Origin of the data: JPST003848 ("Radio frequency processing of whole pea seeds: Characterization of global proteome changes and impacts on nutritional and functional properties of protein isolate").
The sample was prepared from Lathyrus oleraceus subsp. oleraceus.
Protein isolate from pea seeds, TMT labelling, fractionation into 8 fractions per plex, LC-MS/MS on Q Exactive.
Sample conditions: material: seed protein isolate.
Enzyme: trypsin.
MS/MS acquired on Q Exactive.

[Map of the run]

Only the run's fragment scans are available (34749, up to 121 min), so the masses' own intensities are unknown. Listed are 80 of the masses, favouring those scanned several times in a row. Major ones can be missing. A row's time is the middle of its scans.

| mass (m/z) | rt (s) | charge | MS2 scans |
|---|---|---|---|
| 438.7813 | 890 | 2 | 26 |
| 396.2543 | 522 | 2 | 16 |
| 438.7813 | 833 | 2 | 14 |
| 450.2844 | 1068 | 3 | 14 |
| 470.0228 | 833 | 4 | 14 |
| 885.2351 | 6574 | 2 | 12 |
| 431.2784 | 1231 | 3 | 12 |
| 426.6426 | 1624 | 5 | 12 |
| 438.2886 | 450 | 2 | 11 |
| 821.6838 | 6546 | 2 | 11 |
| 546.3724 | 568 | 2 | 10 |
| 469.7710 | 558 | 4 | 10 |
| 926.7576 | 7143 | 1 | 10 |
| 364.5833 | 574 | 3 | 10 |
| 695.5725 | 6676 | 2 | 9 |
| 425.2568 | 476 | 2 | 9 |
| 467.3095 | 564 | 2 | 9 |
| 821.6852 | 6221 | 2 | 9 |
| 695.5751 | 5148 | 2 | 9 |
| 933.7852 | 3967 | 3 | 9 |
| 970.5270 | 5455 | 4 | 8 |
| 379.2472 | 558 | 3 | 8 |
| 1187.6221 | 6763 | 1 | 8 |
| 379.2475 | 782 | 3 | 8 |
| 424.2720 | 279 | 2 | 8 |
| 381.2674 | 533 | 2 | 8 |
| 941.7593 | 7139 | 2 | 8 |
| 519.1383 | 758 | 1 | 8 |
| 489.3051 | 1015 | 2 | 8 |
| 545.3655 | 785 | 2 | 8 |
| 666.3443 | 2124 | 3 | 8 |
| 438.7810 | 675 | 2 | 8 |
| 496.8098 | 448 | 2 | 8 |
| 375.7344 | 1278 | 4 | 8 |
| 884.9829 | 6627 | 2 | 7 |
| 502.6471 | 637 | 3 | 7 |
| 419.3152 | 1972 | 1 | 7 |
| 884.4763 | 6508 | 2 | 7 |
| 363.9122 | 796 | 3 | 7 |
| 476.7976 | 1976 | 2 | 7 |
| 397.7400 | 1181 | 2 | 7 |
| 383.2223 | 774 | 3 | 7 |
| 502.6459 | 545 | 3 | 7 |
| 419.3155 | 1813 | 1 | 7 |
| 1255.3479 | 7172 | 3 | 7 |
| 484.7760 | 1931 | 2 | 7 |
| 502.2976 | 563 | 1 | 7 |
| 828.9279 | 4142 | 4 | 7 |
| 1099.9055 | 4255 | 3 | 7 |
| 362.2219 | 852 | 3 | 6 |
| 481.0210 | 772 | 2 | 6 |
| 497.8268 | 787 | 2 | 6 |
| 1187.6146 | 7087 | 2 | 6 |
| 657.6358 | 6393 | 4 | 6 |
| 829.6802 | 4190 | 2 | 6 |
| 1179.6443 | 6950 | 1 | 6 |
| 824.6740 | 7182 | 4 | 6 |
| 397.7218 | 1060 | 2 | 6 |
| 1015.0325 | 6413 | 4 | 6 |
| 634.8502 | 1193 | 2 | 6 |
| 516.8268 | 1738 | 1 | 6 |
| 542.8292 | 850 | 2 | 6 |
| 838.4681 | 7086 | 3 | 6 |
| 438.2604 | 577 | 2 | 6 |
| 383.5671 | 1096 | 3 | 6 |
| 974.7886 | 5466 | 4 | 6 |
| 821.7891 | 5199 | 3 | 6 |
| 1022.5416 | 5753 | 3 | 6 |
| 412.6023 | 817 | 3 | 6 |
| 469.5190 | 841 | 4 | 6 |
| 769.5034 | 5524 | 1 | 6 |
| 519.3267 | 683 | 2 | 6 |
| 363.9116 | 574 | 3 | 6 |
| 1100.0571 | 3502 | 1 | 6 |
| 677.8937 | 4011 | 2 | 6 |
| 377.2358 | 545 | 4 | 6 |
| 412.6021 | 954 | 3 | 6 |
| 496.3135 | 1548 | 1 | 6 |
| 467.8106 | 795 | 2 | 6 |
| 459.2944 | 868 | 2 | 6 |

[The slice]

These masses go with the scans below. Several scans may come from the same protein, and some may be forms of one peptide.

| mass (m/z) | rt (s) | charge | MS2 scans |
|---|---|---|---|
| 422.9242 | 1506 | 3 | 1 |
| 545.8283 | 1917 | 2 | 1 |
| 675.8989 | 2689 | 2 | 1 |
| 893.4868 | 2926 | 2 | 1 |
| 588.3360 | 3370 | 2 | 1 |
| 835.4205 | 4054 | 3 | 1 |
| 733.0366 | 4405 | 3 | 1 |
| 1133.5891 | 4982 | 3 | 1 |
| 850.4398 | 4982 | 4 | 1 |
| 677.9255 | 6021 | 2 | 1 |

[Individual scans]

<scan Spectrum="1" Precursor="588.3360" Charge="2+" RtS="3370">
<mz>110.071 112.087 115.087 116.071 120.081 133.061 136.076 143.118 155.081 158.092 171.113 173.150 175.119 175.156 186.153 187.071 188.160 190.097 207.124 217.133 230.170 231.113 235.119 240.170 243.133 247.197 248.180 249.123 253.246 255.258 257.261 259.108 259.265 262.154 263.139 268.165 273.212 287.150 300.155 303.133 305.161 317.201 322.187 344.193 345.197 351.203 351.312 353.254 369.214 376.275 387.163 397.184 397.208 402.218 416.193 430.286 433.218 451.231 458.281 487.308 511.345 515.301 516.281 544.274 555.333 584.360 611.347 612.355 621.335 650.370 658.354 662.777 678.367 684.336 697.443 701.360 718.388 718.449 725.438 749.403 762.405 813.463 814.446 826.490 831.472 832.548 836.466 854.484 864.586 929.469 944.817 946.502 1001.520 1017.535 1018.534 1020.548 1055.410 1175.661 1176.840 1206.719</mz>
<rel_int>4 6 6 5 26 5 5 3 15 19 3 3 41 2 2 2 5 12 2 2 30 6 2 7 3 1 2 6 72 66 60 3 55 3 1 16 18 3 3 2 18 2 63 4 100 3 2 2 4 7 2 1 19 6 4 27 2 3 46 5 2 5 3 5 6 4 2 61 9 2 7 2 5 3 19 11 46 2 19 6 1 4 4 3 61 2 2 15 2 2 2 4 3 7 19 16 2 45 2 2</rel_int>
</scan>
Sequence: [TMT6plex]-DIPGIEFR - very high
Interpreted peaks: 175.119 y1, 322.187 y2, 451.231 y3, 621.335 y5, 718.388 y6, 831.472 y7, 345.197 b1, 458.281 b2, 555.333 b3, 612.355 b4, 725.438 b5, 854.484 b6, 158.092 y1-NH3, 305.161 y2-NH3, 433.218 y3-H2O, 701.360 y6-NH3, 813.463 y7-H2O, 814.446 y7-NH3, 836.466 b6-H2O, 317.201 a1, 430.286 a2, 584.360 a4, 697.443 a5, 826.490 a6, 1175.661 p, 143.118 internal GI-CO, 155.081 internal PG, 171.113 internal GI, 243.133 internal IE, 268.165 internal IPG, 300.155 internal GIE, 397.208 internal PGIE, 544.274 internal PGIEF, 112.087 imm R-NH3, 120.081 imm F, 230.170 cleaved tag

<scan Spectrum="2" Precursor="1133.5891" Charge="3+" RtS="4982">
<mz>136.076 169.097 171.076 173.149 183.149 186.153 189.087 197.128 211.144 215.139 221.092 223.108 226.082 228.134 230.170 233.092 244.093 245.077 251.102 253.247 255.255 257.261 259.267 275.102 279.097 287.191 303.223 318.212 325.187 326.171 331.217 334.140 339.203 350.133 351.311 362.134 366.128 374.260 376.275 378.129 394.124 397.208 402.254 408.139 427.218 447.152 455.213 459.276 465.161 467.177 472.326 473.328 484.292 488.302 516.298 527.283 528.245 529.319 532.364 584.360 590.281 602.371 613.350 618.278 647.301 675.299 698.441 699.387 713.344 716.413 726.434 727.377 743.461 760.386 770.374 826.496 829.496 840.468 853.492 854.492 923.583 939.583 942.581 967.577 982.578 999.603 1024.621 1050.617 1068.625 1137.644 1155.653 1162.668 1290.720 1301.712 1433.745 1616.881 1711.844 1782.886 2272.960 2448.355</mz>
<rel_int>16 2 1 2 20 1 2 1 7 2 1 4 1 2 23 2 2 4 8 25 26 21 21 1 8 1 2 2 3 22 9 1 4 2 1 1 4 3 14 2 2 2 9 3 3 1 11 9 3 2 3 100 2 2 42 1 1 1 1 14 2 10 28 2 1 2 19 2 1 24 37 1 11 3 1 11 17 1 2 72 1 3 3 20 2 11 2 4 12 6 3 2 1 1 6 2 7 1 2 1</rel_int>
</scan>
Sequence: [TMT6plex]-TAGGPLQITSYDYDAPIDEYGLLNEPK[TMT6plex] - very high
Interpreted peaks: 376.275 y1, 473.328 y2, 602.371 y3, 716.413 y4, 829.496 y5, 942.581 y6, 999.603 y7, 1162.668 y8, 1616.881 y12, 331.217 b1, 402.254 b2, 459.276 b3, 516.298 b4, 613.350 b5, 726.434 b6, 854.492 b7, 967.577 b8, 1068.625 b9, 1155.653 b10, 1433.745 b12, 1711.844 b14, 1782.886 b15, 584.360 y3-H2O, 699.387 y4-NH3, 982.578 y7-NH3, 1050.617 b9-H2O, 1137.644 b10-H2O, 303.223 a1, 374.260 a2, 488.302 a4, 698.441 a6, 826.496 a7, 939.583 a8, 169.097 internal AP, 171.076 internal TS-H2O, 183.149 internal PL-CO, 189.087 internal TS, 197.128 internal IT-H2O, 211.144 internal PL, 215.139 internal IT, 221.092 internal YG, 223.108 internal SY-CO, 226.082 internal NE-H2O, 228.134 internal LN, 233.092 internal SY-H2O, 244.093 internal NE, 245.077 internal DE, 251.102 internal SY, 279.097 internal YD, 325.187 internal GGPL, 326.171 internal PID, 339.203 internal PLQ, 350.133 internal YDA, 366.128 internal SYD, 394.124 internal DYD, 397.208 internal DAPI, 408.139 internal DEY, 455.213 internal PIDE, 465.161 internal DYDA, 467.177 internal TSYD, 618.278 internal PIDEY, 675.299 internal PIDEYG, 136.076 imm Y, 230.170 cleaved tag

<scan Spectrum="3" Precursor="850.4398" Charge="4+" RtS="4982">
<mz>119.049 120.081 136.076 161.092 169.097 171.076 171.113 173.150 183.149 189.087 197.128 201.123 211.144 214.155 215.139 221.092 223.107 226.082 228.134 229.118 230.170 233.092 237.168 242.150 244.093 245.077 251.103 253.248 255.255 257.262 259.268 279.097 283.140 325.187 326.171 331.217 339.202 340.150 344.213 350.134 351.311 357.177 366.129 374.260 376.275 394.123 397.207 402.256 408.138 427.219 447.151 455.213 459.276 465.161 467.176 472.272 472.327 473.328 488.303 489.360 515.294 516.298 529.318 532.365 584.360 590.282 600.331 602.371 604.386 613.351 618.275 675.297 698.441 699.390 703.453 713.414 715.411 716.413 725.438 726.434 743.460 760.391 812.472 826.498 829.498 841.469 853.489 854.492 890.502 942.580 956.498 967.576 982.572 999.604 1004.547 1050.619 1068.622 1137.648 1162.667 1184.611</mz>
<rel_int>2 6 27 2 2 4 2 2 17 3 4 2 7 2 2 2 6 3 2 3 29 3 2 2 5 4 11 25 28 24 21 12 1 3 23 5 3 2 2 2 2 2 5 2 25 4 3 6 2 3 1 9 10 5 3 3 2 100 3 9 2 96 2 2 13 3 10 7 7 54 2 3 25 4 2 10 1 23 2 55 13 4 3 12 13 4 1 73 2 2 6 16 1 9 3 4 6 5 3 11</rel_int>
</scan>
Same neutral mass as scan 2, at another charge and at about the same time. Recurring here: scan 2's y1, y2, y3, y4, y5, y6, y7 and y8.
Sequence: [TMT6plex]-TAGGPLQITSYDYDAPIDEYGLLNEPK[TMT6plex] - very high
Interpreted peaks: 376.275 y1, 473.328 y2, 237.168 y2++, 602.371 y3, 716.413 y4, 829.498 y5, 942.580 y6, 999.604 y7, 1162.667 y8, 331.217 b1, 402.256 b2, 459.276 b3, 516.298 b4, 613.351 b5, 726.434 b6, 854.492 b7, 967.576 b8, 1068.622 b9, 584.360 y3-H2O, 699.390 y4-NH3, 812.472 y5-NH3, 982.572 y7-NH3, 1050.619 b9-H2O, 1137.648 b10-H2O, 374.260 a2, 488.303 a4, 698.441 a6, 826.498 a7, 161.092 internal TS-CO, 169.097 internal AP, 171.076 internal TS-H2O, 171.113 internal GL, 183.149 internal PL-CO, 189.087 internal TS, 197.128 internal IT-H2O, 201.123 internal ID-CO, 211.144 internal PL, 214.155 internal LQ-CO, 215.139 internal IT, 221.092 internal YG, 223.107 internal SY-CO, 226.082 internal NE-H2O, 228.134 internal LN, 229.118 internal ID, 233.092 internal SY-H2O, 242.150 internal LQ, 244.093 internal NE, 245.077 internal DE, 251.103 internal SY, 279.097 internal YD, 283.140 internal AGGP, 325.187 internal GGPL, 326.171 internal PID, 339.202 internal PLQ, 350.134 internal YDA, 357.177 internal LNE, 366.129 internal SYD, 394.123 internal DYD, 397.207 internal DAPI, 408.138 internal DEY, 455.213 internal PIDE, 465.161 internal DYDA, 467.176 internal TSYD, 618.275 internal PIDEY, 675.297 internal PIDEYG, 136.076 imm Y, 230.170 cleaved tag

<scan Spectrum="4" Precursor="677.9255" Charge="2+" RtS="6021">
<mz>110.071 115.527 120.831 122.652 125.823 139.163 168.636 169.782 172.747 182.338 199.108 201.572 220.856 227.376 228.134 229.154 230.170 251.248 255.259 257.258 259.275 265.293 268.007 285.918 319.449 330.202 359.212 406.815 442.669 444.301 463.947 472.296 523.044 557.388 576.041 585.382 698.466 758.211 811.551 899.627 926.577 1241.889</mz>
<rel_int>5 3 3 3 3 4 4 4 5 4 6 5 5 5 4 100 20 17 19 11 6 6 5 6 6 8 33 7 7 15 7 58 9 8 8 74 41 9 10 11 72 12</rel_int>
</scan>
Sequence: [TMT6plex]-ELLLLDVTPL - very high
Interpreted peaks: 229.154 y2, 330.202 y3, 359.212 b1, 472.296 b2, 585.382 b3, 698.466 b4, 811.551 b5, 926.577 b6, 444.301 a2, 557.388 a3, 199.108 internal TP, 230.170 cleaved tag

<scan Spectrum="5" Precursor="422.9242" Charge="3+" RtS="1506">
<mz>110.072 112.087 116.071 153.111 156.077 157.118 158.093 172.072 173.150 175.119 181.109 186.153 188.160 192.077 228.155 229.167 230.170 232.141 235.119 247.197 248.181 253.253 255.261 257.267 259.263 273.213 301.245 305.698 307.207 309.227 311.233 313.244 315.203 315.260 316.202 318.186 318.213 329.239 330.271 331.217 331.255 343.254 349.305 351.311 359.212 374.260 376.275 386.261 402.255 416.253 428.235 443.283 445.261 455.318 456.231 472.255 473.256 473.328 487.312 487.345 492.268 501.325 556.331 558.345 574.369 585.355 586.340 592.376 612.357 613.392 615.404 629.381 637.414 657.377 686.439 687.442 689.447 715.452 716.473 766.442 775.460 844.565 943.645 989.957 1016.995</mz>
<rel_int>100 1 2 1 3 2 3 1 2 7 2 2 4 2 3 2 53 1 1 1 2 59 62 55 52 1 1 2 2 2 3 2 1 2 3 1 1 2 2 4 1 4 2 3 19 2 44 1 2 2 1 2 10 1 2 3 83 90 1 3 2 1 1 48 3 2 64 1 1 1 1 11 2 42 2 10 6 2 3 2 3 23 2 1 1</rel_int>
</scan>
Sequence: [TMT6plex]-ENLAHPK[TMT6plex] - very high
Interpreted peaks: 376.275 y1, 473.328 y2, 305.698 y3++, 359.212 b1, 473.256 b2, 586.340 b3, 657.377 b4, 455.318 y2-H2O, 592.376 y3-H2O, 456.231 b2-NH3, 331.217 a1, 445.261 a2, 558.345 a3, 629.381 a4, 235.119 internal HP, 110.072 imm H, 230.170 cleaved tag

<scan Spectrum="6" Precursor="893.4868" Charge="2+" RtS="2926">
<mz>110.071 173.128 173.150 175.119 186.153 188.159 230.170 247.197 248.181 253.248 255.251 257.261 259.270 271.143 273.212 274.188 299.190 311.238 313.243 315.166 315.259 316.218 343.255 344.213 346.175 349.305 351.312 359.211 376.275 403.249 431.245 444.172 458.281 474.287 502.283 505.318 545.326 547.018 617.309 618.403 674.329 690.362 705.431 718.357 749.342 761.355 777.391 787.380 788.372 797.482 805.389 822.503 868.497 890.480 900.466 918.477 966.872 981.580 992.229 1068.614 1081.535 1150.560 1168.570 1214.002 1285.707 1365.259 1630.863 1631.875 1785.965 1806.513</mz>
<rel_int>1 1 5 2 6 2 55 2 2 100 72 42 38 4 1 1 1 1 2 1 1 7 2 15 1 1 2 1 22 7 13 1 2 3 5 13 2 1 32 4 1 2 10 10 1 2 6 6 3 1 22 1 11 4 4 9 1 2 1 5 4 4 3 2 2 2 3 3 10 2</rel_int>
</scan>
Sequence: [TMT6plex]-NSADTSIYSIEK[TMT6plex] - very high
Interpreted peaks: 376.275 y1, 505.318 y2, 618.403 y3, 705.431 y4, 868.497 y5, 981.580 y6, 1068.614 y7, 344.213 b1, 431.245 b2, 502.283 b3, 617.309 b4, 718.357 b5, 805.389 b6, 918.477 b7, 1081.535 b8, 1168.570 b9, 787.380 b6-H2O, 900.466 b7-H2O, 1150.560 b9-H2O, 316.218 a1, 403.249 a2, 474.287 a3, 690.362 a5, 777.391 a6, 890.480 a7, 1785.965 p, 230.170 cleaved tag

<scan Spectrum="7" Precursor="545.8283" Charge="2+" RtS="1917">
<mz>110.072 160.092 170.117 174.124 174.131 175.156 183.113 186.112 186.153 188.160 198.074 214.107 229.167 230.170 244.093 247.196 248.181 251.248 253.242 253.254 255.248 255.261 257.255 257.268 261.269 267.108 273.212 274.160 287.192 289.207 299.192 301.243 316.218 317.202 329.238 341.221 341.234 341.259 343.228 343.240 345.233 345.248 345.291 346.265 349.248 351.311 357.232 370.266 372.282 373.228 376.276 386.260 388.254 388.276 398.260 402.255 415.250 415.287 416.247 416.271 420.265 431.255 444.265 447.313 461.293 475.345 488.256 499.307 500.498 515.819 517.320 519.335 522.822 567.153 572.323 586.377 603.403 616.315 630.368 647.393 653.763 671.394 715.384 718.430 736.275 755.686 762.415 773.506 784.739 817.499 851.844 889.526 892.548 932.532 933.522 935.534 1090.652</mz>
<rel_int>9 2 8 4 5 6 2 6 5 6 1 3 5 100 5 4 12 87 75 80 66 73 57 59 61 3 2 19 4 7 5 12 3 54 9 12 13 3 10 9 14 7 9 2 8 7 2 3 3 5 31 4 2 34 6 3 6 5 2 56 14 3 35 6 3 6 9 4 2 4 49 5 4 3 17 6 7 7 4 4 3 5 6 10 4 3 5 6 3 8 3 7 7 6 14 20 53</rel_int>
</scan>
Sequence: no peptide assigned

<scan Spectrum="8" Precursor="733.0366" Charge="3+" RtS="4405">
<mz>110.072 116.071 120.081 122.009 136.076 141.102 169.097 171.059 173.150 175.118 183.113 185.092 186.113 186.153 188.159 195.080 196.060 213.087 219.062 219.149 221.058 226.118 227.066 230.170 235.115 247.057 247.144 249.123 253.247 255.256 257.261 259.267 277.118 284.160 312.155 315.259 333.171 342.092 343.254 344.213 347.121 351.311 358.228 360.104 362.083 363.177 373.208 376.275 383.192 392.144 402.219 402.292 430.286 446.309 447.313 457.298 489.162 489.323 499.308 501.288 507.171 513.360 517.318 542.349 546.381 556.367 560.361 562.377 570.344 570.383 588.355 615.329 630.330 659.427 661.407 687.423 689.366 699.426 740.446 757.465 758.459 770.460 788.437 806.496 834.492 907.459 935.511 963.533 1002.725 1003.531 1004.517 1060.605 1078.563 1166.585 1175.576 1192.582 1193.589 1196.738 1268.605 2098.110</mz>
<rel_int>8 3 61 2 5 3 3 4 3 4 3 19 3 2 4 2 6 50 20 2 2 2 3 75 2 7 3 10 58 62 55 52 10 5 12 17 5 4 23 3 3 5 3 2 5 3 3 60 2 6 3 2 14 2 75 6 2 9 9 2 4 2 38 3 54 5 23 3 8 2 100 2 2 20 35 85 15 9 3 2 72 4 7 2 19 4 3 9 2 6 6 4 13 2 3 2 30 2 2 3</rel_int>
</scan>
Sequence: [+229.1629]-ISSAVFEDDPC[+45.9877]PDVAK[+229.1629] - high
Interpreted peaks: 376.275 y1, 447.313 y2, 546.381 y3, 661.407 y4, 758.459 y5, 907.459 y6, 1004.517 y7, 343.254 b1, 430.286 b2, 517.318 b3, 588.355 b4, 687.423 b5, 834.492 b6, 963.533 b7, 1078.563 b8, 1193.589 b9, 740.446 y5-H2O, 499.308 b3-H2O, 570.344 b4-H2O, 1175.576 b9-H2O, 315.259 a1, 402.292 a2, 489.323 a3, 560.361 a4, 659.427 a5, 806.496 a6, 185.092 internal DP-CO, 213.087 internal DP, 219.062 internal PC[+45.9877]-CO, 219.149 internal VF-CO, 247.057 internal PC[+45.9877], 247.144 internal VF, 249.123 internal FE-CO, 277.118 internal FE, 312.155 internal PDV, 342.092 internal EDD-H2O, 360.104 internal EDD, 362.083 internal DPC[+45.9877], 383.192 internal PDVA, 392.144 internal FED, 507.171 internal FEDD, 120.081 imm F, 230.170 cleaved tag

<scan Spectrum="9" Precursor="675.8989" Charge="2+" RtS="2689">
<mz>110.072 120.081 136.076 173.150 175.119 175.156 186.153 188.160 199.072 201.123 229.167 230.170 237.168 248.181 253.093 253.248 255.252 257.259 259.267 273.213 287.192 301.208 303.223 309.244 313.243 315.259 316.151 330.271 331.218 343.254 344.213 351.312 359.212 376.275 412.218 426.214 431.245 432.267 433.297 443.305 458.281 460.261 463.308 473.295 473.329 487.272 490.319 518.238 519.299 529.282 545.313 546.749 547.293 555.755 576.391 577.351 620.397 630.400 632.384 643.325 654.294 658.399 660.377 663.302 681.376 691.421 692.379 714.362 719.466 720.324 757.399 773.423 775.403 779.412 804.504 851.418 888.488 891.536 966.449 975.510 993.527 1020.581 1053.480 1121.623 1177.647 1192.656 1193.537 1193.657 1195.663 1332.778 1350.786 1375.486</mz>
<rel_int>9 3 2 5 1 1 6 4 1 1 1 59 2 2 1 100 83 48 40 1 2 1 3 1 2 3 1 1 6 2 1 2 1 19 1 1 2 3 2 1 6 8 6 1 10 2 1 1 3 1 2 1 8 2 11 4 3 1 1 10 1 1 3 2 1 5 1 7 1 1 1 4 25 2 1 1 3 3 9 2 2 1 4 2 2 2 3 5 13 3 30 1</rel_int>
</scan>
Sequence: [TMT6plex]-TESIDLSK[TMT6plex] - very high
Interpreted peaks: 376.275 y1, 463.308 y2, 576.391 y3, 691.421 y4, 804.504 y5, 891.536 y6, 1020.581 y7, 331.218 b1, 460.261 b2, 547.293 b3, 660.377 b4, 775.403 b5, 888.488 b6, 529.282 b3-H2O, 757.399 b5-H2O, 303.223 a1, 432.267 a2, 519.299 a3, 632.384 a4, 1350.786 p, 230.170 cleaved tag

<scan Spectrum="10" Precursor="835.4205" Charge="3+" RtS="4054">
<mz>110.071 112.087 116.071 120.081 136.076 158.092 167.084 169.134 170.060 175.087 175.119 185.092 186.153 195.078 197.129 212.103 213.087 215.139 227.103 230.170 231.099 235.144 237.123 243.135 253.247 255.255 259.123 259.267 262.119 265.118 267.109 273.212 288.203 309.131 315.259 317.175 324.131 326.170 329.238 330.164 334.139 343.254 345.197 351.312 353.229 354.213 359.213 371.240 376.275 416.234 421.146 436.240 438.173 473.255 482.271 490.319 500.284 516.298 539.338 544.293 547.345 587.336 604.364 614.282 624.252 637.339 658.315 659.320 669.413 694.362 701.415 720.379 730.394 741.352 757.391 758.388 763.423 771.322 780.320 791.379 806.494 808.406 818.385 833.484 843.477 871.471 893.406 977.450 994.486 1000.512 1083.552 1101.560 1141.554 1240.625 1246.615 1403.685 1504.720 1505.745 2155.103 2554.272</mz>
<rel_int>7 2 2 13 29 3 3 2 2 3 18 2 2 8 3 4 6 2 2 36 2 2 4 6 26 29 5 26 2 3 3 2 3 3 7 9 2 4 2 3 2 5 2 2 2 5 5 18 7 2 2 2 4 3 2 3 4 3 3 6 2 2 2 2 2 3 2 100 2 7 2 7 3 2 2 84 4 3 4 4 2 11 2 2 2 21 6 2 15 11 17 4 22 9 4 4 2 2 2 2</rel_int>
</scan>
Sequence: [TMT6plex]-EGGADVIETYVFWNGHEPVR - very high
Interpreted peaks: 175.119 y1, 371.240 y3, 500.284 y4, 637.339 y5, 694.362 y6, 808.406 y7, 994.486 y8, 1141.554 y9, 1240.625 y10, 1403.685 y11, 1504.720 y12, 359.213 b1, 416.234 b2, 473.255 b3, 544.293 b4, 659.320 b5, 758.388 b6, 871.471 b7, 1000.512 b8, 1101.560 b9, 158.092 y1-NH3, 353.229 y3-H2O, 354.213 y3-NH3, 482.271 y4-H2O, 791.379 y7-NH3, 977.450 y8-NH3, 1083.552 b9-H2O, 1246.615 b10-H2O, 516.298 a4, 730.394 a6, 843.477 a7, 169.134 internal PV-CO, 197.129 internal PV, 213.087 internal ET-H2O, 215.139 internal IE-CO, 227.103 internal EP, 231.099 internal ET, 237.123 internal TY-CO, 243.135 internal IE, 265.118 internal TY, 267.109 internal HE, 309.131 internal NGH, 324.131 internal GHE, 326.170 internal EPV, 438.173 internal NGHE, 110.071 imm H, 112.087 imm R-NH3, 120.081 imm F, 136.076 imm Y, 230.170 cleaved tag

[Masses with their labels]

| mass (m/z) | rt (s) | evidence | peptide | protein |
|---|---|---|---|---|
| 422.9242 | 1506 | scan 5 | [TMT6plex]-ENLAHPK[TMT6plex] | Beta-galactosidase (A0A9D4VLY0) |
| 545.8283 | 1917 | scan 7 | not assigned | - |
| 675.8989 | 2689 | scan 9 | [TMT6plex]-TESIDLSK[TMT6plex] | Heat shock 70 kDa protein, mitochondrial (A0A9D5H182) |
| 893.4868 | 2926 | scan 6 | [TMT6plex]-NSADTSIYSIEK[TMT6plex] | Heat shock 70 kDa protein, mitochondrial (A0A9D5H182) |
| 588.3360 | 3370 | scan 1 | [TMT6plex]-DIPGIEFR | Beta-galactosidase (A0A9D4VLY0) |
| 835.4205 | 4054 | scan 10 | [TMT6plex]-EGGADVIETYVFWNGHEPVR | Beta-galactosidase (A0A9D4VLY0) |
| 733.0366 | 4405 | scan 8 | [+229.1629]-ISSAVFEDDPC[+45.9877]PDVAK[+229.1629] | Beta-galactosidase (A0A9D4VLY0) |
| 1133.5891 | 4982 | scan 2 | [TMT6plex]-TAGGPLQITSYDYDAPIDEYGLLNEPK[TMT6plex] | Beta-galactosidase (A0A9D4VLY0) |
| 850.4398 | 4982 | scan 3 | [TMT6plex]-TAGGPLQITSYDYDAPIDEYGLLNEPK[TMT6plex] | Beta-galactosidase (A0A9D4VLY0) |
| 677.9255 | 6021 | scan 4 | [TMT6plex]-ELLLLDVTPL | Heat shock 70 kDa protein, mitochondrial (A0A9D5H182) |

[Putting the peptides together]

- Scans 1, 2, 3, 5, 8 and 10: 5 peptides of Beta-galactosidase (KIW84_071897, A0A9D4VLY0). These scans cover residues 75-94, 142-149, 310-336, 530-536 and 859-874 of its 893 residues.
- Scans 4, 6 and 9: 3 peptides of Heat shock 70 kDa protein, mitochondrial (KIW84_015644, A0A9D5H182). These scans cover residues 294-301, 435-444 and 584-595 of its 678 residues.